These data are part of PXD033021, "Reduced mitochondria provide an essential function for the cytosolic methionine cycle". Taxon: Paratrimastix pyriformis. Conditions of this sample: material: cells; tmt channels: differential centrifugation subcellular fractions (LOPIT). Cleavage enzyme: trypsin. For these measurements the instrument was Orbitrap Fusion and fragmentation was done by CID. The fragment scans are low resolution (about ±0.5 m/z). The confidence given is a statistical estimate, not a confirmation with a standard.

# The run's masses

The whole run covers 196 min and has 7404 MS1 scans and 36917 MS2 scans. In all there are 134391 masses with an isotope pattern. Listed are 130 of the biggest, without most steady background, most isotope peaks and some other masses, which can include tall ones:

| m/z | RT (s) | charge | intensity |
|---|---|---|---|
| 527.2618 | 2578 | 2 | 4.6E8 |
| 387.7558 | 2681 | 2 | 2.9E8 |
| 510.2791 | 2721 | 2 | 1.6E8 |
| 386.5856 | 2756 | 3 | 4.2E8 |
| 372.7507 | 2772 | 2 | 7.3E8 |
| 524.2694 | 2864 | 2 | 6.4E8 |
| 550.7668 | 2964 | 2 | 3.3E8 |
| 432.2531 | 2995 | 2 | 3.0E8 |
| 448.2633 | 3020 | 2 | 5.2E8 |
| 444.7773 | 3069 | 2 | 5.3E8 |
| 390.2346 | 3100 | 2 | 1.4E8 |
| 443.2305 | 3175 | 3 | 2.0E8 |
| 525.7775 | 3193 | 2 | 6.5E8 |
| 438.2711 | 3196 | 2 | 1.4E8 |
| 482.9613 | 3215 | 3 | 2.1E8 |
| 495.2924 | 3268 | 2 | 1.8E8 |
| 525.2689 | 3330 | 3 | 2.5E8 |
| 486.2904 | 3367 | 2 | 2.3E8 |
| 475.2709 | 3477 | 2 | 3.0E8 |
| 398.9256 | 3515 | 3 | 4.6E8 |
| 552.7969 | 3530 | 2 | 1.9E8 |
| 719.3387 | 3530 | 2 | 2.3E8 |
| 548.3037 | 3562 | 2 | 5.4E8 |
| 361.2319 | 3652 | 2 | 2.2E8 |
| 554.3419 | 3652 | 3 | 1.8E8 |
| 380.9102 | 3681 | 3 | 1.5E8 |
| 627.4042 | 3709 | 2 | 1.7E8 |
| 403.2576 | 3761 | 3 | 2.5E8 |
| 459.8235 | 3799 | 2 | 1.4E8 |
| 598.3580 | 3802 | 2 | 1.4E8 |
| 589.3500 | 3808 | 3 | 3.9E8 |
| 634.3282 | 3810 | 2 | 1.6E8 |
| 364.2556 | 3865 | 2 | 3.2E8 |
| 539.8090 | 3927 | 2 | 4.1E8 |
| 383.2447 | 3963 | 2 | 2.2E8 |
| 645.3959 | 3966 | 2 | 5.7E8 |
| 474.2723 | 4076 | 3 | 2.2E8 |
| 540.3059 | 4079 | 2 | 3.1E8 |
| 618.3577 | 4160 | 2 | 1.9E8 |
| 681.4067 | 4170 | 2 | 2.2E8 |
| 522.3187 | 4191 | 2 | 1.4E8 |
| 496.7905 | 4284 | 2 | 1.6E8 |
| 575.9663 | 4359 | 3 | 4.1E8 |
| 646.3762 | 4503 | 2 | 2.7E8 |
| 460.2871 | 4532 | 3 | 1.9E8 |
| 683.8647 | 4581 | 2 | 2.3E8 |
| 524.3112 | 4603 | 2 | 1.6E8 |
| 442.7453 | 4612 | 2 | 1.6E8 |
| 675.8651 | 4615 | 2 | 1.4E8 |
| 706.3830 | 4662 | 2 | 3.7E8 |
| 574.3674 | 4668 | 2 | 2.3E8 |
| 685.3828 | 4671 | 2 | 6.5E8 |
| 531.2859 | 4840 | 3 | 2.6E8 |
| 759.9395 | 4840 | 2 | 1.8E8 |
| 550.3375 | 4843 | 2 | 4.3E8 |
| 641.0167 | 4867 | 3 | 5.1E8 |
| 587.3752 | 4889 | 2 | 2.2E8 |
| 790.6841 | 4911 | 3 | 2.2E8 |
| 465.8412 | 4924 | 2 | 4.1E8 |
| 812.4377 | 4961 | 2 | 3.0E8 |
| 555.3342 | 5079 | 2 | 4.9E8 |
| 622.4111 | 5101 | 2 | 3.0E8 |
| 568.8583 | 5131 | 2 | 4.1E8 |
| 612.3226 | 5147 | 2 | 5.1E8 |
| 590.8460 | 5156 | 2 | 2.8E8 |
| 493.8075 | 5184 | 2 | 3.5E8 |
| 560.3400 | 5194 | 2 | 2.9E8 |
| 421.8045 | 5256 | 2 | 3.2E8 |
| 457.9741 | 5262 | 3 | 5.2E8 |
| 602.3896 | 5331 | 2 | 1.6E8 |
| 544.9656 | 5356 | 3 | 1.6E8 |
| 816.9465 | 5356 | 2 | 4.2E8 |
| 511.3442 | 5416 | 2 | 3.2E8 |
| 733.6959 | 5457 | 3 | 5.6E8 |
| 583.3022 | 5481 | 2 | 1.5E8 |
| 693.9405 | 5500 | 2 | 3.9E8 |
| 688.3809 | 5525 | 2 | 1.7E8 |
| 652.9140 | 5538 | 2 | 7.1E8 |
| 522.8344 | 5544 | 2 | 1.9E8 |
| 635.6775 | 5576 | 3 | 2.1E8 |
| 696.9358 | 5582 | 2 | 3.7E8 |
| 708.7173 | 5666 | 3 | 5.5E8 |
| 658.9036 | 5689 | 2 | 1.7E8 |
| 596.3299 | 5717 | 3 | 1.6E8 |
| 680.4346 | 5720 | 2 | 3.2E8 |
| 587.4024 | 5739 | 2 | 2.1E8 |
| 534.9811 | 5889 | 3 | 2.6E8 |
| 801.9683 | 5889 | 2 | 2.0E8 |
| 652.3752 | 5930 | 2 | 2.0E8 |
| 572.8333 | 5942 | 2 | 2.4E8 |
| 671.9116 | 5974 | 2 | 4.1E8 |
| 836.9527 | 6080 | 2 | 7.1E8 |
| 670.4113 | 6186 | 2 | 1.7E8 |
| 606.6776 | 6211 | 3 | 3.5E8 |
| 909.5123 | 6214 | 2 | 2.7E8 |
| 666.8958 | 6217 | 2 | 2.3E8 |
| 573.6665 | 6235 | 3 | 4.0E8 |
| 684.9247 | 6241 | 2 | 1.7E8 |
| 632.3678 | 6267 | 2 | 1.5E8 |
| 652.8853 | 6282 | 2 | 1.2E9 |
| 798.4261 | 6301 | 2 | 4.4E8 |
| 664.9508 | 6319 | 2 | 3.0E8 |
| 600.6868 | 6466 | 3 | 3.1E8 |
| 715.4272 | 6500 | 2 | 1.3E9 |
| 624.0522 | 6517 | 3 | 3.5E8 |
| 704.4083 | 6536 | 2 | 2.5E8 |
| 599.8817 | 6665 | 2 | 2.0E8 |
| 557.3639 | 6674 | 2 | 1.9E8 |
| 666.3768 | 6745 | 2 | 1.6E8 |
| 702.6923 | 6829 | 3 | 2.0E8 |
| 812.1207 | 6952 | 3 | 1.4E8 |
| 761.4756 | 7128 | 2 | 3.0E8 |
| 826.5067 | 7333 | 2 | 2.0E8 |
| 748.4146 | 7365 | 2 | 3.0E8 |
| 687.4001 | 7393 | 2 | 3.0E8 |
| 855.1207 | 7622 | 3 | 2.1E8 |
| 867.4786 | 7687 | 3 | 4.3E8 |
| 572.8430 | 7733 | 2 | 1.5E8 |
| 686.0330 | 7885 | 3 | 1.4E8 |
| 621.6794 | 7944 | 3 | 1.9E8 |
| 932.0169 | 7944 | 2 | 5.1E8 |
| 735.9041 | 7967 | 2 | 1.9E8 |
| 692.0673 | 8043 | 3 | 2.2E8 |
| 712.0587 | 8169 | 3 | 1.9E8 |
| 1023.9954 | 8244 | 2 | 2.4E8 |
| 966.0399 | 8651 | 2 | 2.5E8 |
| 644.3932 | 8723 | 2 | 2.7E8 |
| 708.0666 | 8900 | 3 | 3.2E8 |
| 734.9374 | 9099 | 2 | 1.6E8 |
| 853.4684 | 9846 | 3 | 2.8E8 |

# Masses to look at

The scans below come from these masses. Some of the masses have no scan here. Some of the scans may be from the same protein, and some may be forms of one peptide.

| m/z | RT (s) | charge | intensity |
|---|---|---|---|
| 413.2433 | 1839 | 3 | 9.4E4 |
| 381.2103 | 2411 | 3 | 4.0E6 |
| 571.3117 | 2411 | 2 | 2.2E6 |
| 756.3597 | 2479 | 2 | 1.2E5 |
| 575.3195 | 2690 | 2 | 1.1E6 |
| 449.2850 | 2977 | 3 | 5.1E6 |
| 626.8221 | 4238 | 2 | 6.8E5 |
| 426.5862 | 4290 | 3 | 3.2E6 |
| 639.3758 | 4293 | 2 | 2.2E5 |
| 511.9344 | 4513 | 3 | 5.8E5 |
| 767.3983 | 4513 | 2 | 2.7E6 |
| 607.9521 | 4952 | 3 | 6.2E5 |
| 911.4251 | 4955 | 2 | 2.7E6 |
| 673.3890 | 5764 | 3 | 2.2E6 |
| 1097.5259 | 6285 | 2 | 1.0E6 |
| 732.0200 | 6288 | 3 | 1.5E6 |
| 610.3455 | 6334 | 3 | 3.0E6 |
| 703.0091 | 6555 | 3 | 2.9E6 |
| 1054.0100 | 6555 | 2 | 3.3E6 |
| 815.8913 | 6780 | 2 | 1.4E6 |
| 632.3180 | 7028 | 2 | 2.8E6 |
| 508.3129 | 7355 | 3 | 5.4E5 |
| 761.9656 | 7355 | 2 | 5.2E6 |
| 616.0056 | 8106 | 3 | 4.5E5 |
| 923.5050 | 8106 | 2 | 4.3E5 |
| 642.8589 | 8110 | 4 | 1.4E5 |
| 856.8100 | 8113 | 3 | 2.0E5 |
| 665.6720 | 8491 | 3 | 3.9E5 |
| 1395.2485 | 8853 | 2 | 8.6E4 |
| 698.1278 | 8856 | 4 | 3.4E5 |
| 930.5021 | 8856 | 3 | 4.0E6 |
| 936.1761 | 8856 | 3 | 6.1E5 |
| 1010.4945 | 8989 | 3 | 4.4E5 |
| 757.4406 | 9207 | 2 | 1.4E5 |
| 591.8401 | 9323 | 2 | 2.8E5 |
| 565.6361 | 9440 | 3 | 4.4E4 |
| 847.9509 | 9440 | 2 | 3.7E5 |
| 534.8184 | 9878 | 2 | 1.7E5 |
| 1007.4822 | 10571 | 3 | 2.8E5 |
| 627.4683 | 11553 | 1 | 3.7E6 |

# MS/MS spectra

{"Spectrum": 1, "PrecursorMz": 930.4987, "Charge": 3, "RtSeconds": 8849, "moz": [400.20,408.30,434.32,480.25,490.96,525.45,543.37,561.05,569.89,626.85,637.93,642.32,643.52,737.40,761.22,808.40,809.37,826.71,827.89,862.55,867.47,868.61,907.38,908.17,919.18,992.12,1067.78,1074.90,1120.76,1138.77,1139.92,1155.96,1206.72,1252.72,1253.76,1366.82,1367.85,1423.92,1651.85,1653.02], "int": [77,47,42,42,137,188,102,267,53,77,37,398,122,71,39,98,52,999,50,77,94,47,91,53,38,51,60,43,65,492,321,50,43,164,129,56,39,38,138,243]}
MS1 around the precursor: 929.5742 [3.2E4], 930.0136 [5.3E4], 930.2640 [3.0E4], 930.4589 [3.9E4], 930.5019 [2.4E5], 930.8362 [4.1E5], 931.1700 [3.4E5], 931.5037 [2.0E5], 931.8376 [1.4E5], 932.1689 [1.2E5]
Interpretation: (+229.16)-TVIVPQLSAPGMNPTFVAQETGFR - almost certain, 99%
Protein: Mercury methyltransferase HgcAB (PAPYR_7512, A0ABQ8UI74)
Labelled peaks: 434.32 b6(2+), 480.25 y4, 490.96 b7(2+), 525.45 b3-18, 543.37 b3, 626.85 y11(2+), 642.32 b4, 737.40 y6, 808.40 y7, 809.37 y7 M+1, 826.71 y15(2+), 867.47 b6, 907.38 y8, 1067.78 b8, 1074.90 y20(2+), 1120.76 b9-18, 1138.77 b9, 1139.92 b9 M+1, 1155.96 b20(2+), 1252.72 y11, 1253.76 y11 M+1, 1366.82 y12, 1367.85 y12 M+1, 1423.92 b12, 1651.85 y15

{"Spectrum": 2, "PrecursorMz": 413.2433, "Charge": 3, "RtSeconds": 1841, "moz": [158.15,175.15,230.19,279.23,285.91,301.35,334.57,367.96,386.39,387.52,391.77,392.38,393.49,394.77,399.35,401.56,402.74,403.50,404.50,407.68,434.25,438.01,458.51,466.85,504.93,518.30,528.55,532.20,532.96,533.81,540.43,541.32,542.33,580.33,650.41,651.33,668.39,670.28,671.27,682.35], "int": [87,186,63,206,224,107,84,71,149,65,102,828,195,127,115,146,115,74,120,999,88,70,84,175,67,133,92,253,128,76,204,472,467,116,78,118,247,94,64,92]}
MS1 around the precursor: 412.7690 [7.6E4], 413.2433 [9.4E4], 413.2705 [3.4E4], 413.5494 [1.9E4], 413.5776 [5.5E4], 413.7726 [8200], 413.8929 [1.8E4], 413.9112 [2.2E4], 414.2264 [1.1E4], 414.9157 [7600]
Interpretation: none found

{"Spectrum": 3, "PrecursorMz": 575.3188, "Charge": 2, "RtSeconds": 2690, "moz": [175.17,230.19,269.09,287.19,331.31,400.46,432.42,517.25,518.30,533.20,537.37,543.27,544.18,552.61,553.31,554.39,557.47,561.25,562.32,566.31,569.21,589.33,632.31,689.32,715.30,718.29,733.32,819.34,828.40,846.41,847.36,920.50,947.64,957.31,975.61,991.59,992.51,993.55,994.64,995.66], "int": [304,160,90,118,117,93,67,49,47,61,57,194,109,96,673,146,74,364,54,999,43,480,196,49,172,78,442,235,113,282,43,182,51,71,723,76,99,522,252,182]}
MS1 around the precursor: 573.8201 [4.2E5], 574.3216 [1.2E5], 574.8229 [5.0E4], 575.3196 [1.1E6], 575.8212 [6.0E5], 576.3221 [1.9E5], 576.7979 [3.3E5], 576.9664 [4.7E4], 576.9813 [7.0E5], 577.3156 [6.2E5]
Interpretation: (+229.16)-TTEATIER - almost certain, 99%
Protein: Prefoldin beta subunit (PAPYR_2486, A0ABQ8UU05)
Labelled peaks: 175.17 y1, 287.19 y2-17, 331.31 b1, 432.42 b2, 533.20 a3, 543.27 b3-18, 561.25 b3, 562.32 b3 M+1, 566.31 parent-18(2+), 589.33 y5, 632.31 b4, 715.30 b5-18, 718.29 y6, 733.32 b5, 819.34 y7, 828.40 b6-18, 846.41 b6, 847.36 b6 M+1, 975.61 b7

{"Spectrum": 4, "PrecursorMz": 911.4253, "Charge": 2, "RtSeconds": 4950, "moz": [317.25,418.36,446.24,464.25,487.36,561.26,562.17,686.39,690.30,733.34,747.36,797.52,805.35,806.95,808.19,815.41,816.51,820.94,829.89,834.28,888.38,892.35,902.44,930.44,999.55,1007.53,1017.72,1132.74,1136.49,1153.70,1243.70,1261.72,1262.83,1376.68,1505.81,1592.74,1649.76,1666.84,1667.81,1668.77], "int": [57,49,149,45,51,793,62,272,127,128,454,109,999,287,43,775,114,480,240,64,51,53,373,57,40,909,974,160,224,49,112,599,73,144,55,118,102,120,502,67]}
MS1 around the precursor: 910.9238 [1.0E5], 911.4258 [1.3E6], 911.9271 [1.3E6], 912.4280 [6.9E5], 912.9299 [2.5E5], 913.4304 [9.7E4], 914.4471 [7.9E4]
Interpretation: (+229.16)-SEDEDSDEK(+229.16)FY - almost certain, 99%
Protein: DNA repair protein RAD50 (PAPYR_561, A0ABQ8UTX3)
Labelled peaks: 317.25 b1, 418.36 a2, 446.24 b2, 561.26 b3, 562.17 b3 M+1, 686.39 y3, 690.30 b4, 747.36 b9(2+), 797.52 y4-18, 805.35 b5, 815.41 y4, 816.51 y4 M+1, 820.94 b10(2+), 892.35 b6, 902.44 parent-18(2+), 930.44 y5, 999.55 y6-18, 1007.53 b7, 1017.72 y6, 1132.74 y7, 1136.49 b8, 1261.72 y8, 1262.83 y8 M+1, 1376.68 y9, 1505.81 y10

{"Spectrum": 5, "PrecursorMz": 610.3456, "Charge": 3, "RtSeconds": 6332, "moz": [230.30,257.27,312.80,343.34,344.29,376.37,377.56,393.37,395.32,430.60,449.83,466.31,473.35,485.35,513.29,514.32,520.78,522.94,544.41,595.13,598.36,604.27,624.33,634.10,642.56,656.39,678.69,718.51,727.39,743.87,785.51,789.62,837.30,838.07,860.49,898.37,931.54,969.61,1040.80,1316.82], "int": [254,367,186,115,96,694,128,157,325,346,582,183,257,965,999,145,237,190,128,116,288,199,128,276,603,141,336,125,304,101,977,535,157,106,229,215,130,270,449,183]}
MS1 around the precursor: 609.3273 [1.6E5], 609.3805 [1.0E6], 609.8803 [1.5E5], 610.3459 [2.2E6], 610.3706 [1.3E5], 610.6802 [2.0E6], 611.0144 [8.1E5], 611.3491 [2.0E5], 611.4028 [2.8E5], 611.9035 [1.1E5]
Interpretation: (+229.16)-LSPEEIAAFEHK(+229.16) - almost certain, 99%
Protein: L-lysine 2 (PAPYR_7699, A0ABQ8UCH3)
Labelled peaks: 257.27 y2(2+), 343.34 b1, 376.37 y1, 377.56 y1 M+1, 393.37 b5(2+), 395.32 y4(2+), 430.60 b2 or y5(2+), 449.83 b6(2+), 466.31 y6(2+), 485.35 b7(2+), 513.29 y2, 514.32 y2 M+1, 520.78 b8(2+), 522.94 y7(2+), 624.33 y3-18, 642.56 y3, 656.39 b4, 718.51 b11-18(2+), 727.39 b11(2+), 743.87 y11(2+), 785.51 b5, 789.62 y4, 860.49 y5, 898.37 b6, 931.54 y6, 969.61 b7, 1040.80 b8, 1316.82 b10

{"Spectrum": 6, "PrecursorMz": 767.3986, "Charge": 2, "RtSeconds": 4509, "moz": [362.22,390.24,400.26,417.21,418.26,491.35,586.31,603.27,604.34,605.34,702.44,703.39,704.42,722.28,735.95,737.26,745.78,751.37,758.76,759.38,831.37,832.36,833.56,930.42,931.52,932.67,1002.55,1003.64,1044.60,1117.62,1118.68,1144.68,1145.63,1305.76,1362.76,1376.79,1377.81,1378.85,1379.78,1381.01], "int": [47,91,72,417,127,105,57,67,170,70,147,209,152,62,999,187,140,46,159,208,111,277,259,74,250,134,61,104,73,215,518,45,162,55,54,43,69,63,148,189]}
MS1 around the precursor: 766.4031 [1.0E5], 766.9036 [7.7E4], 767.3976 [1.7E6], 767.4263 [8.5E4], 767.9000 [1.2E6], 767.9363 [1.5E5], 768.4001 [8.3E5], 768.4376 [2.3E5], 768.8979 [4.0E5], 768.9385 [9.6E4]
Interpretation: (+229.16)-C(+57.02)TIVEVADQNR - almost certain, 99%
Protein: 60 ribosomal protein L14 (PAPYR_418, A0ABQ8UZG2)
Labelled peaks: 362.22 a1, 390.24 b1, 400.26 y3-17, 417.21 y3, 418.26 y3 M+1, 491.35 b2, 603.27 y5, 604.34 b3, 605.34 b3 M+1, 702.44 y6, 703.39 b4, 759.38 parent-17(2+), 831.37 y7, 832.36 b5, 930.42 y8, 931.52 b6, 932.67 b6 M+1, 1002.55 b7, 1117.62 b8, 1144.68 y10

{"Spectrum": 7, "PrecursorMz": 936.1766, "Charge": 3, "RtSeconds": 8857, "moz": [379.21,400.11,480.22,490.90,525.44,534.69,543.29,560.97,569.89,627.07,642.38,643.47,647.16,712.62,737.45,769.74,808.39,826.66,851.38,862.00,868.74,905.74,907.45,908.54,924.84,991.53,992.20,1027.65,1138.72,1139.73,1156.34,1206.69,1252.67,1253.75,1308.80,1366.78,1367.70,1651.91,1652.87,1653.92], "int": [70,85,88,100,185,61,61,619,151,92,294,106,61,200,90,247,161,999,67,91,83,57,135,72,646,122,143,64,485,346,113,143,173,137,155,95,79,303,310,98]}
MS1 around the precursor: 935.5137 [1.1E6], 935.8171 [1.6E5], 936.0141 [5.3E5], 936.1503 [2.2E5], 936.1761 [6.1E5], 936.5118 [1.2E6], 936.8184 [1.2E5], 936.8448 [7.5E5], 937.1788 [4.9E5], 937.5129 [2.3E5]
Interpretation: (+229.16)-TVIVPQLSAPGM(+15.99)NPTFVAQETGFR picked at isotope +1 - more likely than not, 80%; else (+229.16)-TVIVPQLSAPGM(+15.99)N(+0.98)PTFVAQETGFR - less likely, 5%
Protein: Mercury methyltransferase HgcAB (PAPYR_7512, A0ABQ8UI74)
Labelled peaks (best match): 379.21 y3, 480.22 y4, 490.90 b7(2+), 543.29 b3, 569.89 b9(2+), 627.07 y11(2+), 642.38 b4, 643.47 b4 M+1, 647.16 b11(2+), 737.45 y6, 808.39 y7, 907.45 y8, 908.54 y8 M+1, 1138.72 b9, 1139.73 b9 M+1, 1252.67 y11, 1253.75 y11 M+1, 1366.78 y12, 1367.70 y12 M+1

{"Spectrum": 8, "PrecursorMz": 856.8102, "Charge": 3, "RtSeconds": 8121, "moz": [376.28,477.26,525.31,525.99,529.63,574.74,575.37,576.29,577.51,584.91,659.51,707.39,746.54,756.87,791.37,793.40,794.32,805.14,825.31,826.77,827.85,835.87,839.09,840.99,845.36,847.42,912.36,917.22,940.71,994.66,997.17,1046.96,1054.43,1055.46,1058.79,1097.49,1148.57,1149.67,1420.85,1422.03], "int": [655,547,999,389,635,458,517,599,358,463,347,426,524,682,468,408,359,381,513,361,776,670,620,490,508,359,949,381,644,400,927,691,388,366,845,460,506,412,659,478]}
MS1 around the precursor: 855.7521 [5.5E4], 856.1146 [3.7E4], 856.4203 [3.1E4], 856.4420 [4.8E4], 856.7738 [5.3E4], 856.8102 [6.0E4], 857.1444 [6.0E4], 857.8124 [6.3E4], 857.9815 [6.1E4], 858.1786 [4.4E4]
Interpretation: (+229.16)-FYSVVSHVPAETFEGLVTK(+229.16) - almost certain, 99%
Protein: DNA repair protein RAD50 (PAPYR_561, A0ABQ8UTX3)
Labelled peaks: 376.28 y1, 477.26 y2, 525.31 b7(2+), 574.74 b8(2+), 576.29 y3, 746.54 y5, 825.31 b5, 847.42 b13(2+), 912.36 b6 or b14(2+), 940.71 b15(2+), 997.17 b16(2+), 1046.96 b17(2+), 1097.49 b18(2+), 1148.57 b8, 1149.67 b8 M+1, 1420.85 y11, 1422.03 y11 M+1

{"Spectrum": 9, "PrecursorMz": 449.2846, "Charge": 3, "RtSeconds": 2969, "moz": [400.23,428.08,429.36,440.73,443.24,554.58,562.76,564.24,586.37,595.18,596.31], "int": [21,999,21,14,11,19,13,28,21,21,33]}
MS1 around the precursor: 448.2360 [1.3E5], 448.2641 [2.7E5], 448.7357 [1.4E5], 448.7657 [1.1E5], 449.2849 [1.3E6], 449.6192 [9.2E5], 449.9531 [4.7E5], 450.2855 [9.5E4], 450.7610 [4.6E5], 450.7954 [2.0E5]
Interpretation: (+229.16)-QM(+15.99)IPVK(+229.16)R - about even, 60%
Protein: 60 ribosomal protein L14 (PAPYR_418, A0ABQ8UZG2), if the peptide is right
Labelled peaks: 586.37 b6(2+)

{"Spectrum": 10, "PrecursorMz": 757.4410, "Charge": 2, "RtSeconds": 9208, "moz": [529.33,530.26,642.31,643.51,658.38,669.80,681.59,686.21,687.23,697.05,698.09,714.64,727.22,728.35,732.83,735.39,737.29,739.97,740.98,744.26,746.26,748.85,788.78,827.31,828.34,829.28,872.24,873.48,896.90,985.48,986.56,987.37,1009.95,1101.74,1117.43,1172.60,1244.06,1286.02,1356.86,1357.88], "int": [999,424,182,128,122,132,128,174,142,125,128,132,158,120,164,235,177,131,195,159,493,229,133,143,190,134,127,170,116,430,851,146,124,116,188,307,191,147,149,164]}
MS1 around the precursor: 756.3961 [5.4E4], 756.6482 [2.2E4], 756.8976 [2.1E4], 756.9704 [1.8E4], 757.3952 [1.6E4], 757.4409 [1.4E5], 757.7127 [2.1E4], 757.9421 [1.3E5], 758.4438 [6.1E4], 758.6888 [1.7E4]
Interpretation: (+229.16)-LADIWPGFLPR - highly likely, 90%
Protein: Tyrosine-protein kinase ephrin type A/B receptor-like domain-containing protein (PAPYR_8490, A0ABQ8UAH5)
Labelled peaks: 529.33 b3, 530.26 b3 M+1, 642.31 b4, 686.21 y6, 828.34 b5, 872.24 y7, 985.48 y8

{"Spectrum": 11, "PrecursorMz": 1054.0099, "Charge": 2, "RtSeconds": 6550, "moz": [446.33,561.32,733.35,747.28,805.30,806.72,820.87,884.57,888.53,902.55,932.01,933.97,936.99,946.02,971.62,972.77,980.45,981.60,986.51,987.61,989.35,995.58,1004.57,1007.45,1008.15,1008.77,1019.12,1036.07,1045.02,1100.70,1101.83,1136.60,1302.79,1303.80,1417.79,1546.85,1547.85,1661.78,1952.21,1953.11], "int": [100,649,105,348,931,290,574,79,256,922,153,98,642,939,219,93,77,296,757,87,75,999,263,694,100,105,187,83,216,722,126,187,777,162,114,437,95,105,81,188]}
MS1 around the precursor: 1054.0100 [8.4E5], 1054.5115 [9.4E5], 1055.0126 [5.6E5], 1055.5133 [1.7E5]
Against scan 4, this peptide measures about 285.17 Da heavier. The peaks in common include that scan's b2, b3, b5, b7, b8, b9(2+) and b10(2+). Moved by the same mass: that scan's y3 to 971.62 (y6 here), y4 to 1100.70 (y7 here), y6 to 1302.79 (y9 here), y7 to 1417.79 (y10 here), y8 to 1546.85 (y11 here).
Interpretation: (+229.16)-SEDEDSDEK(+229.16)FYSVV - almost certain, 99%
Protein: DNA repair protein RAD50 (PAPYR_561, A0ABQ8UTX3)
Labelled peaks: 446.33 b2, 561.32 b3, 747.28 b9(2+), 805.30 b5, 820.87 b10(2+), 902.55 b11(2+), 946.02 b12(2+), 971.62 y6, 972.77 y6 M+1, 989.35 b7-18, 995.58 b13(2+), 1007.45 b7, 1045.02 parent-18(2+), 1100.70 y7, 1101.83 y7 M+1, 1136.60 b8, 1302.79 y9, 1303.80 y9 M+1, 1417.79 y10, 1546.85 y11, 1547.85 y11 M+1, 1661.78 y12

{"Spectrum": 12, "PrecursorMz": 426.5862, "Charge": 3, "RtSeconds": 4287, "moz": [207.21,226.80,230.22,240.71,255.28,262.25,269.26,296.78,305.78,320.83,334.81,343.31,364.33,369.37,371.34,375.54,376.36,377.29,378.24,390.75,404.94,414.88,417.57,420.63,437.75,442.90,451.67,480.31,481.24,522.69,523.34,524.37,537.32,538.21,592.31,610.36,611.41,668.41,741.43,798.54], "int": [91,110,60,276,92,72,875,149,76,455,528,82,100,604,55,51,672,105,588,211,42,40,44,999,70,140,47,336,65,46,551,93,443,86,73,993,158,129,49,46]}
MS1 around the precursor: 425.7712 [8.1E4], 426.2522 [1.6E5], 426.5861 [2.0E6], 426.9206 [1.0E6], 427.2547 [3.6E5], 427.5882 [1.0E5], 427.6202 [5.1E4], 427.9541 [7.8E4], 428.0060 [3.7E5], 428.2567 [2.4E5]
Interpretation: (+229.16)-IHGMSFK(+229.16) - almost certain, 99%
Protein: DNA repair protein RAD50 (PAPYR_561, A0ABQ8UTX3)
Labelled peaks: 240.71 b2(2+), 262.25 y2(2+), 269.26 b3(2+), 305.78 y3(2+), 334.81 b4(2+), 343.31 b1, 369.37 b5-18(2+), 371.34 y4(2+), 376.36 y1, 377.29 y1 M+1, 378.24 b5(2+), 390.75 y5-18(2+), 420.63 parent-18(3+), 442.90 b6-18(2+), 451.67 b6(2+), 480.31 b2, 481.24 b2 M+1, 523.34 y2, 524.37 y2 M+1, 537.32 b3, 538.21 b3 M+1, 592.31 y3-18, 610.36 y3, 611.41 y3 M+1, 668.41 b4, 741.43 y4, 798.54 y5

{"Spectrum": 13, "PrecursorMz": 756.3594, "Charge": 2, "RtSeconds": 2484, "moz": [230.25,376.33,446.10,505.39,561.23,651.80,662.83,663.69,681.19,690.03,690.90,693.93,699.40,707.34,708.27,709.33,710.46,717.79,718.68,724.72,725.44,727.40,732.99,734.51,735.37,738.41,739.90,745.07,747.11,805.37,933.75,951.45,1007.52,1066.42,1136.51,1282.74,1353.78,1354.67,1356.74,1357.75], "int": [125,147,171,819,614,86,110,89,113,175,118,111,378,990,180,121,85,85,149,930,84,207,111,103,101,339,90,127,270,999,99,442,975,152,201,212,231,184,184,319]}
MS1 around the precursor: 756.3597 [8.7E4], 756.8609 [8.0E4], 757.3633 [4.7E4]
Relative to scan 4, this peptide measures about 310.13 Da lighter. Shared peaks include scan 4's b2, b3, b5, b7 and b8. Moved by the same mass: that scan's y3 to 376.33 (y1 here), y4 to 505.39 (y2 here), y6 to 707.34 (y4 here), y8 to 951.45 (y6 here), y9 to 1066.42 (y7 here).
Interpretation: (+229.16)-SEDEDSDEK(+229.16) - almost certain, 99%
Protein: DNA repair protein RAD50 (PAPYR_561, A0ABQ8UTX3)
Labelled peaks: 376.33 y1, 446.10 b2, 505.39 y2, 561.23 b3, 707.34 y4, 708.27 y4 M+1, 747.11 parent-18(2+), 805.37 b5, 951.45 y6, 1007.52 b7, 1066.42 y7, 1136.51 b8

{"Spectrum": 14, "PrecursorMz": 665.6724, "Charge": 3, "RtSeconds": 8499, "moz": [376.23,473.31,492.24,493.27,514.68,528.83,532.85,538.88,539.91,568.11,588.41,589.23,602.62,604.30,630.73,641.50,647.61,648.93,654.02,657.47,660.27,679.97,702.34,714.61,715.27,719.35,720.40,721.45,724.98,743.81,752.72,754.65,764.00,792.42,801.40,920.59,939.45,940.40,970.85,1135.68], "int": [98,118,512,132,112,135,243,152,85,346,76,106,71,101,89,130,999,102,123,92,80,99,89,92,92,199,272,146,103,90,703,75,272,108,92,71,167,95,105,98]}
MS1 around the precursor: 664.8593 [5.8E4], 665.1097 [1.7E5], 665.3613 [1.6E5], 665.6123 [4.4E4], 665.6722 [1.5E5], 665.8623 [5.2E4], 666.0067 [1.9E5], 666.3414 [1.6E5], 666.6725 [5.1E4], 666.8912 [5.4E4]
Interpretation: (+229.16)-FDPLC(+57.02)GHFDELLFR - almost certain, 98%
Protein: Ribosomal RNA processing protein 36 (PAPYR_2687, A0ABQ8UNV0)
Labelled peaks: 492.24 b2, 493.27 b2 M+1, 528.83 b7(2+), 538.88 y8(2+), 589.23 b3, 602.62 b8(2+), 647.61 y10(2+), 702.34 b4, 715.27 b10-18(2+), 752.72 y12(2+), 792.42 y6, 939.45 y7, 940.40 y7 M+1

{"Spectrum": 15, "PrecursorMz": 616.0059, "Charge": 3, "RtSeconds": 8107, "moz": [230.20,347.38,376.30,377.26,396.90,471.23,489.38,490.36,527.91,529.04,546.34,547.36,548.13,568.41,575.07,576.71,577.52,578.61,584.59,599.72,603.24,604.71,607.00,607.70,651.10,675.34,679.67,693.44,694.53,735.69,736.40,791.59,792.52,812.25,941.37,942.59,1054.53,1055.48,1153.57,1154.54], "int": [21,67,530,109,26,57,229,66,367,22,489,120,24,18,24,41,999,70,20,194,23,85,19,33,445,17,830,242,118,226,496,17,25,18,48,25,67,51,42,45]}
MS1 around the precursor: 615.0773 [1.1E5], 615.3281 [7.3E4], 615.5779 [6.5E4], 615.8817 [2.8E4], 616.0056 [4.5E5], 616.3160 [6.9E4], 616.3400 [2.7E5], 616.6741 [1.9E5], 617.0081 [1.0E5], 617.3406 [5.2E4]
Interpretation: (+229.16)-MC(+57.02)QYELVFGLK(+229.16) - almost certain, 99%
Protein: Ribosomal RNA processing protein 36 (PAPYR_2687, A0ABQ8UNV0)
Labelled peaks: 347.38 y4(2+), 376.30 y1, 377.26 y1 M+1, 396.90 y5(2+), 471.23 b5(2+), 489.38 y2, 490.36 y2 M+1, 527.91 b6(2+), 546.34 y3, 547.36 y3 M+1, 577.52 b7(2+), 599.72 y8(2+), 651.10 b8(2+), 679.67 b9(2+), 693.44 y4, 694.53 y4 M+1, 735.69 b10(2+), 792.52 y5, 941.37 b5, 1054.53 b6, 1055.48 b6 M+1, 1153.57 b7

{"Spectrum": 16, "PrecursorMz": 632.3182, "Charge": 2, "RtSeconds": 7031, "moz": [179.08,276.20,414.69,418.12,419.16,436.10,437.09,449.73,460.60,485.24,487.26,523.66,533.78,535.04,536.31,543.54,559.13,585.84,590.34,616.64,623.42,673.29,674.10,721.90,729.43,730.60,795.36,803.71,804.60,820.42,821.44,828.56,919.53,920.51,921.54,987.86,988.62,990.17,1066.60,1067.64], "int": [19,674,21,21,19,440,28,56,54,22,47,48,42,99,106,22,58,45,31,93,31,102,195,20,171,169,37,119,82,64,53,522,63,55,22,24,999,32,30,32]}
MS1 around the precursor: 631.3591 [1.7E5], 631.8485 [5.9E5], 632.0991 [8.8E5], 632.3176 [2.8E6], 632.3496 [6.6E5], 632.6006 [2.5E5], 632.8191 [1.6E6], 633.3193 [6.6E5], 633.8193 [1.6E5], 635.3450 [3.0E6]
Interpretation: (+229.16)-GLDTIVC(+57.02)PC(+57.02) - highly likely, 90%
Protein: Mercury methyltransferase HgcAB (PAPYR_7512, A0ABQ8UI74)
Labelled peaks: 179.08 y1, 276.20 y2, 418.12 y3-18, 436.10 y3, 437.09 y3 M+1, 487.26 a3, 535.04 y4, 616.64 b4, 623.42 parent-18(2+), 729.43 b5, 828.56 b6, 988.62 b7, 1067.64 b8-18

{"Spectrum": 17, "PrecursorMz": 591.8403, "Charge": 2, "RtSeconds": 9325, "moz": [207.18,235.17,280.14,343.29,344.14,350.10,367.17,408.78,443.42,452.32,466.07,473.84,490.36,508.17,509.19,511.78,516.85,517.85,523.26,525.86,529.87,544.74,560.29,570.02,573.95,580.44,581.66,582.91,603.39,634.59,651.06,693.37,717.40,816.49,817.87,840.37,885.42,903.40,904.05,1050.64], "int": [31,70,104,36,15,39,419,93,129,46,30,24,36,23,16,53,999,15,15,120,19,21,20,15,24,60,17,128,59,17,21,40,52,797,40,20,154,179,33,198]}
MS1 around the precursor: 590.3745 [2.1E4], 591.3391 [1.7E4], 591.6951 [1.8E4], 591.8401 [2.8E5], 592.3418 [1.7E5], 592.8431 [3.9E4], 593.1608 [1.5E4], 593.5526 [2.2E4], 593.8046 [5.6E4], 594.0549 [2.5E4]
Interpretation: (+229.16)-IFLGGVSFN - almost certain, 99%
Protein: Heterogeneous nuclear ribonucleoprotein 1 (PAPYR_8913, A0ABQ8UCA9)
Labelled peaks: 280.14 y2, 343.29 b1, 350.10 y3-17, 367.17 y3, 490.36 b2, 523.26 y5, 582.91 parent-18(2+), 603.39 b3, 693.37 y7, 717.40 b5, 816.49 b6, 840.37 y8, 885.42 b7-18, 903.40 b7, 1050.64 b8

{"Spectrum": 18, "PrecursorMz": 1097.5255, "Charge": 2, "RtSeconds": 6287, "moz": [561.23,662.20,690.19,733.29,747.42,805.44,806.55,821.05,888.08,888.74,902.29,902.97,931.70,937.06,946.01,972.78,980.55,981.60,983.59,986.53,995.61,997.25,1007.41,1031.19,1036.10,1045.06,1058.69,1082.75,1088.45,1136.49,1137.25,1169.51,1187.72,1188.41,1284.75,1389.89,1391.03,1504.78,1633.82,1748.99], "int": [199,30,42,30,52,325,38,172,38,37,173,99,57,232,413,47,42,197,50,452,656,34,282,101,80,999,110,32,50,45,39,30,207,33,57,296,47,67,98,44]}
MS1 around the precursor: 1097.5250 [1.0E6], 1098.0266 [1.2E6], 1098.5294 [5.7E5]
Compared with scan 11, the neutral mass is about 87.03 Da heavier. The peaks in common include scan 11's b3, b5, b7, b8, b9(2+), b10(2+), b12(2+) and b13(2+). Moved by the same mass: that scan's y6 to 1058.69 (y7 here), y7 to 1187.72 (y8 here), y9 to 1389.89 (y10 here), y10 to 1504.78 (y11 here), y11 to 1633.82 (y12 here).
Interpretation: (+229.16)-SEDEDSDEK(+229.16)FYSVVS - almost certain, 99%
Protein: DNA repair protein RAD50 (PAPYR_561, A0ABQ8UTX3)
Labelled peaks: 561.23 b3, 747.42 b9(2+), 805.44 b5, 806.55 b5 M+1, 821.05 b10(2+), 937.06 b12-18(2+), 946.01 b12(2+), 986.53 b13-18(2+), 995.61 b13(2+), 1007.41 b7, 1045.06 b14(2+), 1058.69 y7, 1136.49 b8, 1187.72 y8, 1284.75 y9-18, 1389.89 y10, 1391.03 y10 M+1, 1504.78 y11, 1633.82 y12, 1748.99 y13

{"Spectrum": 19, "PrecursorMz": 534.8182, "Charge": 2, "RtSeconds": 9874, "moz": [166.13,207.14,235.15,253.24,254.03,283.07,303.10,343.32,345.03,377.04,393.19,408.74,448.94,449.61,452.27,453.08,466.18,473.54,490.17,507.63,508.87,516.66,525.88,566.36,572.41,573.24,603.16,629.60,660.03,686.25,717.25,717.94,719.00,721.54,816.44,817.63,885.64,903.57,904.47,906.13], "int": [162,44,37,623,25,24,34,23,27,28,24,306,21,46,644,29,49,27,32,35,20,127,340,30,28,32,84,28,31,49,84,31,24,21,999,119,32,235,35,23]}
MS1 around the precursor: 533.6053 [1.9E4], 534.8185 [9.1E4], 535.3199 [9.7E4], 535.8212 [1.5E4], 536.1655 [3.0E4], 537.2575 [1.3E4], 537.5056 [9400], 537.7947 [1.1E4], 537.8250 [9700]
Compared with scan 17, the neutral mass is about 114.04 Da lighter. Recurring here: that scan's b1, b2, b3, b5, b6 and b7. Moved by the same mass: that scan's y2 to 166.13 (y1 here), y3 to 253.24 (y2 here), y5 to 408.74 (y4 here).
Interpretation: (+229.16)-IFLGGVSF - almost certain, 99%
Protein: Heterogeneous nuclear ribonucleoprotein 1 (PAPYR_8913, A0ABQ8UCA9)
Labelled peaks: 166.13 y1, 235.15 y2-18, 253.24 y2, 343.32 b1, 408.74 y4, 466.18 y5, 490.17 b2, 525.88 parent-18(2+), 603.16 b3, 717.25 b5, 816.44 b6, 817.63 b6 M+1, 903.57 b7, 904.47 b7 M+1

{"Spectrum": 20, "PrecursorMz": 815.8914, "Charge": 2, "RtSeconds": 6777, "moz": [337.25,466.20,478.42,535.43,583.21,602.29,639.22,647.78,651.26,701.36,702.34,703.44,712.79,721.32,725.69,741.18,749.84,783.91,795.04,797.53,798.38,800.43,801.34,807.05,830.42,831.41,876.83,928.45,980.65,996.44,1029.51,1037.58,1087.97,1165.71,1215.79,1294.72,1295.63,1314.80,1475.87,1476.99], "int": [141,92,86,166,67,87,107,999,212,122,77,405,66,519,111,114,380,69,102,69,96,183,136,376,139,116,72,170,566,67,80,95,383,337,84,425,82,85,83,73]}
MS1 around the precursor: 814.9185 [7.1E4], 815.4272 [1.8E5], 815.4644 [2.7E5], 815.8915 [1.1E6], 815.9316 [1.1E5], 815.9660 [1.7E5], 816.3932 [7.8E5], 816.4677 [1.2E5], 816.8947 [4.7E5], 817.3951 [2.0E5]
Interpretation: (+229.16)-VC(+57.02)TLNYGQEFGN - highly likely, 90%
Protein: 60 ribosomal protein L14 (PAPYR_418, A0ABQ8UZG2)
Labelled peaks: 337.25 y3, 466.20 y4, 651.26 y6, 703.44 b4, 797.53 y7-17, 800.43 b5-17, 807.05 parent-18(2+), 928.45 y8, 980.65 b6, 1037.58 b7, 1165.71 b8, 1294.72 b9, 1295.63 b9 M+1

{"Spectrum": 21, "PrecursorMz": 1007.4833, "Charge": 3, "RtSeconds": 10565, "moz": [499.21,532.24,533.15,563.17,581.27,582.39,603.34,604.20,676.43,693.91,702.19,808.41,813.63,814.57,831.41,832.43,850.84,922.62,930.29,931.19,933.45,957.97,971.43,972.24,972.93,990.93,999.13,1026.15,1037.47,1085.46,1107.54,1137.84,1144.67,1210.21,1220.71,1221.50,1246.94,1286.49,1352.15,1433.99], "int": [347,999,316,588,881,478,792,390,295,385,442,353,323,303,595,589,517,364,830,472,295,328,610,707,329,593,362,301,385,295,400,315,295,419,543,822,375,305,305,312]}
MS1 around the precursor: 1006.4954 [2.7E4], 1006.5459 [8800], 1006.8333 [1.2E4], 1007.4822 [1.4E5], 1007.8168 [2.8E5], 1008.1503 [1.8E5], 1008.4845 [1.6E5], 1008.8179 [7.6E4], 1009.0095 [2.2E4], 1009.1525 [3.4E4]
Interpretation: (+229.16)-VC(+47.98)TLNYGQEFGNLC(+57.02)TIVEVADQNR - less likely, 35%
Protein: 60 ribosomal protein L14 (PAPYR_418, A0ABQ8UZG2), if the peptide is right
Labelled peaks: 532.24 y4, 533.15 y4 M+1, 581.27 b3, 603.34 y5, 604.20 y5 M+1, 676.43 b4-18, 808.41 b5, 831.41 y7, 971.43 b6, 1144.67 y10, 1220.71 y21(2+)

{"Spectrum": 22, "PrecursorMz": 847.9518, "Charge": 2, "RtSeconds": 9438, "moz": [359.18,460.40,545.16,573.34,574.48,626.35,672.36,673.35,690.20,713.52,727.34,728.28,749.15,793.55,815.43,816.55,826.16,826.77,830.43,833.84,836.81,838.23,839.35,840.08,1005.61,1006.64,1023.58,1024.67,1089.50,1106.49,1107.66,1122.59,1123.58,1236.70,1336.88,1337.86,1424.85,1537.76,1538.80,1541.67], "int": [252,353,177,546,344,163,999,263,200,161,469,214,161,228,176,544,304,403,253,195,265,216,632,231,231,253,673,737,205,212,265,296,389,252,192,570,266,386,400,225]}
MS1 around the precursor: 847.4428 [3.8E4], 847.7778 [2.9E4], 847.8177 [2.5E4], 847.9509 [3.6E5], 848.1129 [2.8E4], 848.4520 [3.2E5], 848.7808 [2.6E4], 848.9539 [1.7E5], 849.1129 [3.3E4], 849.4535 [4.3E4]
Interpretation: (+229.16)-ETLVWFTWMPR - almost certain, 99%
Protein: Mercury methyltransferase HgcAB (PAPYR_7512, A0ABQ8UI74)
Labelled peaks: 359.18 b1, 460.40 b2, 573.34 b3, 672.36 b4, 673.35 b4 M+1, 690.20 y5, 830.43 a5, 839.35 parent-18(2+), 1005.61 b6, 1023.58 y7, 1106.49 b7, 1122.59 y8, 1336.88 y10

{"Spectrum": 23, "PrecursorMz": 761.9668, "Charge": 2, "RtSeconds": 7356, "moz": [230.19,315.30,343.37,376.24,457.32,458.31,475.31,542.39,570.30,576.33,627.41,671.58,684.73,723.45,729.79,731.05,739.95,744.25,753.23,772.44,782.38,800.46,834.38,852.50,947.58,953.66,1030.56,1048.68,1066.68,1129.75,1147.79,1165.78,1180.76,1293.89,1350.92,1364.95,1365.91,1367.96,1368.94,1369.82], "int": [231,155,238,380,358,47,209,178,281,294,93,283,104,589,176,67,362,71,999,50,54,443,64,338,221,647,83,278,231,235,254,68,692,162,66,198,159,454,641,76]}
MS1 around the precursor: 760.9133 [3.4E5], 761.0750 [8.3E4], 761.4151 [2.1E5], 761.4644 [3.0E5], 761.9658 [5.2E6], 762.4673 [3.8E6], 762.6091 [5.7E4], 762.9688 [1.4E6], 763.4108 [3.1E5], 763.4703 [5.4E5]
Interpretation: (+229.16)-INLTQ(+0.98)FTVK(+229.16) - almost certain, 99%
Protein: 60 ribosomal protein L14 (PAPYR_418, A0ABQ8UZG2)
Labelled peaks: 315.30 a1, 343.37 b1, 376.24 y1, 457.32 b2, 475.31 y2, 542.39 a3, 570.30 b3, 576.33 y3, 671.58 b4, 723.45 y4, 753.23 parent-18(2+), 772.44 a5, 782.38 b5-18, 800.46 b5, 834.38 y5-18, 852.50 y5, 947.58 b6, 953.66 y6, 1030.56 b7-18, 1048.68 b7, 1066.68 y7, 1129.75 b8-18, 1147.79 b8, 1180.76 y8

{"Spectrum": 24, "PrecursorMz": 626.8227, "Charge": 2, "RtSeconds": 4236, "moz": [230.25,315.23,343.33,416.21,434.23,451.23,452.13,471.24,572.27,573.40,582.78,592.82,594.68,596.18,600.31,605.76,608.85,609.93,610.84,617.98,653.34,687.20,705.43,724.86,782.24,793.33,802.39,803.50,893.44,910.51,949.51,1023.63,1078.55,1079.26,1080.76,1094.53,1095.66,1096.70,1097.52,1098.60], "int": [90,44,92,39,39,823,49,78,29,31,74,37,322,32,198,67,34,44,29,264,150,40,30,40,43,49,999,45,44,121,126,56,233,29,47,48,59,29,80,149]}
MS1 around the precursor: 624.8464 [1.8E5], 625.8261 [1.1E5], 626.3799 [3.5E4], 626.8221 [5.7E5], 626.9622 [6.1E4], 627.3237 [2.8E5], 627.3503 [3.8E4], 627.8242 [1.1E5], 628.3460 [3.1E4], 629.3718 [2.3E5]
Interpretation: (+229.16)-LQESDFER - almost certain, 99%
Protein: 60 ribosomal protein L14 (PAPYR_418, A0ABQ8UZG2)
Labelled peaks: 315.23 a1, 343.33 b1, 434.23 y3-17, 451.23 y3, 452.13 y3 M+1, 471.24 b2, 600.31 b3, 617.98 parent-18(2+), 653.34 y5, 782.24 y6, 802.39 b5, 803.50 b5 M+1, 893.44 y7-17, 910.51 y7, 949.51 b6, 1078.55 b7

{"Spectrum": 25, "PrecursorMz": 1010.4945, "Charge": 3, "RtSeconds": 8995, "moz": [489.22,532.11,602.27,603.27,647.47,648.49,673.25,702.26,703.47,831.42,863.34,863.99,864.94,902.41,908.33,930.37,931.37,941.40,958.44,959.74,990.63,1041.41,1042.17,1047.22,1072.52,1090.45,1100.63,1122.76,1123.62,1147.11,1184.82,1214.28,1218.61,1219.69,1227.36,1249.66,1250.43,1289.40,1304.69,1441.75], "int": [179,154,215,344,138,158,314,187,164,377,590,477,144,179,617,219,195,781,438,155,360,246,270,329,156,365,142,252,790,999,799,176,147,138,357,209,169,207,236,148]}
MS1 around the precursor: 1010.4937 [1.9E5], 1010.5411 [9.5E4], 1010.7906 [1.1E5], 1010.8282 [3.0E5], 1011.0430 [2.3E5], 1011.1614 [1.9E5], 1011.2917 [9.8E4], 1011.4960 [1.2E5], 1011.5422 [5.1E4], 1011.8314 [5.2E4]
Compared with scan 6, this peptide measures about 1495.68 Da heavier. Recurring here: that scan's y5, y6, y7 and y8.
Interpretation: (+229.16)-VC(+57.02)TLNYGQEFGNLC(+57.02)TIVEVADQNR - highly likely, 90%
Protein: 60 ribosomal protein L14 (PAPYR_418, A0ABQ8UZG2)
Labelled peaks: 489.22 b2, 532.11 y4, 603.27 y5, 702.26 y6, 831.42 y7, 863.34 b13(2+), 930.37 y8, 1041.41 b16-18(2+), 1214.28 b19(2+), 1249.66 b20(2+), 1304.69 y11, 1441.75 b10

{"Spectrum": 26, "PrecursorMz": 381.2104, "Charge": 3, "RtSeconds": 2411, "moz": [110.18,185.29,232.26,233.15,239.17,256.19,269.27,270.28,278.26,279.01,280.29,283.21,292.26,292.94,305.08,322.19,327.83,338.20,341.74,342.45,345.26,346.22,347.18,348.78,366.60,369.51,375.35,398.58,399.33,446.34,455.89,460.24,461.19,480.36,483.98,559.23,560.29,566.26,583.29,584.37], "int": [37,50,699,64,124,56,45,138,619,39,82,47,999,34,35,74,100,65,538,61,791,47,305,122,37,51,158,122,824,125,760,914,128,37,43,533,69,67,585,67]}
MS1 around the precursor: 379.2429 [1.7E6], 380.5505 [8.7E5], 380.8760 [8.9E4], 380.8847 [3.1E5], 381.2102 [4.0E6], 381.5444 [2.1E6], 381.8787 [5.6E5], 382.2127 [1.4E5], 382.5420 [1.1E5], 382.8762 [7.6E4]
Interpretation: (+229.16)-DTHVIDGR - almost certain, 99%
Protein: Heterogeneous nuclear ribonucleoprotein 1 (PAPYR_8913, A0ABQ8UCA9)
Labelled peaks: 110.18 imm. H, 232.26 y2, 280.29 y5(2+), 292.26 b3(2+), 341.74 b4(2+), 345.26 b1, 347.18 y3, 348.78 y6(2+), 375.35 parent-18(3+), 398.58 b5(2+), 399.33 y7(2+), 446.34 b2, 455.89 b6(2+), 460.24 y4, 461.19 y4 M+1, 559.23 y5, 560.29 y5 M+1, 583.29 b3, 584.37 b3 M+1

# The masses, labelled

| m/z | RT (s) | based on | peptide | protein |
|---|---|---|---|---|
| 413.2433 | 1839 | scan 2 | no label | - |
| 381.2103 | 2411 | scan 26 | (+229.16)-DTHVIDGR | Heterogeneous nuclear ribonucleoprotein 1 (A0ABQ8UCA9) |
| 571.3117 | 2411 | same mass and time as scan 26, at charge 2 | (+229.16)-DTHVIDGR | Heterogeneous nuclear ribonucleoprotein 1 (A0ABQ8UCA9) |
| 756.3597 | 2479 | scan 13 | (+229.16)-SEDEDSDEK(+229.16) | DNA repair protein RAD50 (A0ABQ8UTX3) |
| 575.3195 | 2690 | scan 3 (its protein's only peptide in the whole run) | (+229.16)-TTEATIER | Prefoldin beta subunit (A0ABQ8UU05) (rests on one peptide) |
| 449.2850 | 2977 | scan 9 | (+229.16)-QM(+15.99)IPVK(+229.16)R (uncertain) | 60 ribosomal protein L14 (A0ABQ8UZG2), if the peptide is right |
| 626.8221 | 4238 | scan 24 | (+229.16)-LQESDFER | 60 ribosomal protein L14 (A0ABQ8UZG2) |
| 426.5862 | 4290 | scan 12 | (+229.16)-IHGMSFK(+229.16) | DNA repair protein RAD50 (A0ABQ8UTX3) |
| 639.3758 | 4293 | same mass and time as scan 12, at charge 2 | (+229.16)-IHGMSFK(+229.16) | DNA repair protein RAD50 (A0ABQ8UTX3) |
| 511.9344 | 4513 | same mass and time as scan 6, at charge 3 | (+229.16)-C(+57.02)TIVEVADQNR | 60 ribosomal protein L14 (A0ABQ8UZG2) |
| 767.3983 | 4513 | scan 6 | (+229.16)-C(+57.02)TIVEVADQNR | 60 ribosomal protein L14 (A0ABQ8UZG2) |
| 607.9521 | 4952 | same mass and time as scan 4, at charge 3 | (+229.16)-SEDEDSDEK(+229.16)FY | DNA repair protein RAD50 (A0ABQ8UTX3) |
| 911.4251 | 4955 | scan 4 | (+229.16)-SEDEDSDEK(+229.16)FY | DNA repair protein RAD50 (A0ABQ8UTX3) |
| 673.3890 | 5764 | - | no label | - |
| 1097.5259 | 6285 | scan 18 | (+229.16)-SEDEDSDEK(+229.16)FYSVVS | DNA repair protein RAD50 (A0ABQ8UTX3) |
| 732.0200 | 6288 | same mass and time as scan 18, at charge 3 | (+229.16)-SEDEDSDEK(+229.16)FYSVVS | DNA repair protein RAD50 (A0ABQ8UTX3) |
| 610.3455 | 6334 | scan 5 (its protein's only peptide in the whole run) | (+229.16)-LSPEEIAAFEHK(+229.16) | L-lysine 2 (A0ABQ8UCH3) (rests on one peptide) |
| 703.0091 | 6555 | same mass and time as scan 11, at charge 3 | (+229.16)-SEDEDSDEK(+229.16)FYSVV | DNA repair protein RAD50 (A0ABQ8UTX3) |
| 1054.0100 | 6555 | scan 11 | (+229.16)-SEDEDSDEK(+229.16)FYSVV | DNA repair protein RAD50 (A0ABQ8UTX3) |
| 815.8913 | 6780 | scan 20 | (+229.16)-VC(+57.02)TLNYGQEFGN | 60 ribosomal protein L14 (A0ABQ8UZG2) |
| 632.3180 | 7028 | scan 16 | (+229.16)-GLDTIVC(+57.02)PC(+57.02) | Mercury methyltransferase HgcAB (A0ABQ8UI74) |
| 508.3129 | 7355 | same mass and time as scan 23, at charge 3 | (+229.16)-INLTQ(+0.98)FTVK(+229.16) | 60 ribosomal protein L14 (A0ABQ8UZG2) |
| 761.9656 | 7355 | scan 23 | (+229.16)-INLTQ(+0.98)FTVK(+229.16) | 60 ribosomal protein L14 (A0ABQ8UZG2) |
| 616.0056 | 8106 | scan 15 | (+229.16)-MC(+57.02)QYELVFGLK(+229.16) | Ribosomal RNA processing protein 36 (A0ABQ8UNV0) |
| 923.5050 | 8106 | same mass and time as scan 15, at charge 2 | (+229.16)-MC(+57.02)QYELVFGLK(+229.16) | Ribosomal RNA processing protein 36 (A0ABQ8UNV0) |
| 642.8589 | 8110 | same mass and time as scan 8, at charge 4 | (+229.16)-FYSVVSHVPAETFEGLVTK(+229.16) | DNA repair protein RAD50 (A0ABQ8UTX3) |
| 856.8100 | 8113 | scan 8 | (+229.16)-FYSVVSHVPAETFEGLVTK(+229.16) | DNA repair protein RAD50 (A0ABQ8UTX3) |
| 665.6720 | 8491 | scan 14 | (+229.16)-FDPLC(+57.02)GHFDELLFR | Ribosomal RNA processing protein 36 (A0ABQ8UNV0) |
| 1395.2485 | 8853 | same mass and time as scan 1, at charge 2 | (+229.16)-TVIVPQLSAPGMNPTFVAQETGFR | Mercury methyltransferase HgcAB (A0ABQ8UI74) |
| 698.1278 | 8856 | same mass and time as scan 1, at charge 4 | (+229.16)-TVIVPQLSAPGMNPTFVAQETGFR | Mercury methyltransferase HgcAB (A0ABQ8UI74) |
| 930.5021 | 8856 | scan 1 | (+229.16)-TVIVPQLSAPGMNPTFVAQETGFR | Mercury methyltransferase HgcAB (A0ABQ8UI74) |
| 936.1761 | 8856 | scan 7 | (+229.16)-TVIVPQLSAPGM(+15.99)NPTFVAQETGFR picked at isotope +1 (uncertain) | Mercury methyltransferase HgcAB (A0ABQ8UI74) |
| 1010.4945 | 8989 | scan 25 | (+229.16)-VC(+57.02)TLNYGQEFGNLC(+57.02)TIVEVADQNR | 60 ribosomal protein L14 (A0ABQ8UZG2) |
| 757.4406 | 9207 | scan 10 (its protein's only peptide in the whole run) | (+229.16)-LADIWPGFLPR | Tyrosine-protein kinase ephrin type A/B receptor-like domain-containing protein (A0ABQ8UAH5) (rests on one peptide) |
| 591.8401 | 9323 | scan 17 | (+229.16)-IFLGGVSFN | Heterogeneous nuclear ribonucleoprotein 1 (A0ABQ8UCA9) |
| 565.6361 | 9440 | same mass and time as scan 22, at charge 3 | (+229.16)-ETLVWFTWMPR | Mercury methyltransferase HgcAB (A0ABQ8UI74) |
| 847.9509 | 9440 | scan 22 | (+229.16)-ETLVWFTWMPR | Mercury methyltransferase HgcAB (A0ABQ8UI74) |
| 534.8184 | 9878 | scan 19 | (+229.16)-IFLGGVSF | Heterogeneous nuclear ribonucleoprotein 1 (A0ABQ8UCA9) |
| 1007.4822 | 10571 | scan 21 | (+229.16)-VC(+47.98)TLNYGQEFGNLC(+57.02)TIVEVADQNR (only a guess) | 60 ribosomal protein L14 (A0ABQ8UZG2), if the peptide is right |
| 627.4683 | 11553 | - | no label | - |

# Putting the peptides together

- Scans 1, 7, 16 and 22: 3 peptides of Mercury methyltransferase HgcAB (PAPYR_7512, A0ABQ8UI74). These scans cover residues 129-152, 321-331 and 424-432 of its 432 residues.
- Scans 4, 8, 11, 12, 13 and 18: 6 peptides of DNA repair protein RAD50 (PAPYR_561, A0ABQ8UTX3). These scans cover residues 67-73 and 127-154 of its 819 residues.
- Scans 6, 20, 23, 24 and 25: 5 peptides of 60 ribosomal protein L14 (PAPYR_418, A0ABQ8UZG2). These scans cover residues 12-35, 53-61 and 100-107 of its 123 residues. Scans 9 and 21 may belong here too.
- Scans 14 and 15: 2 peptides of Ribosomal RNA processing protein 36 (PAPYR_2687, A0ABQ8UNV0). These scans cover residues 803-813 and 969-982 of its 1132 residues.
- Scans 17, 19 and 26: 3 peptides of Heterogeneous nuclear ribonucleoprotein 1 (PAPYR_8913, A0ABQ8UCA9). These scans cover residues 27-35 and 84-91 of its 446 residues.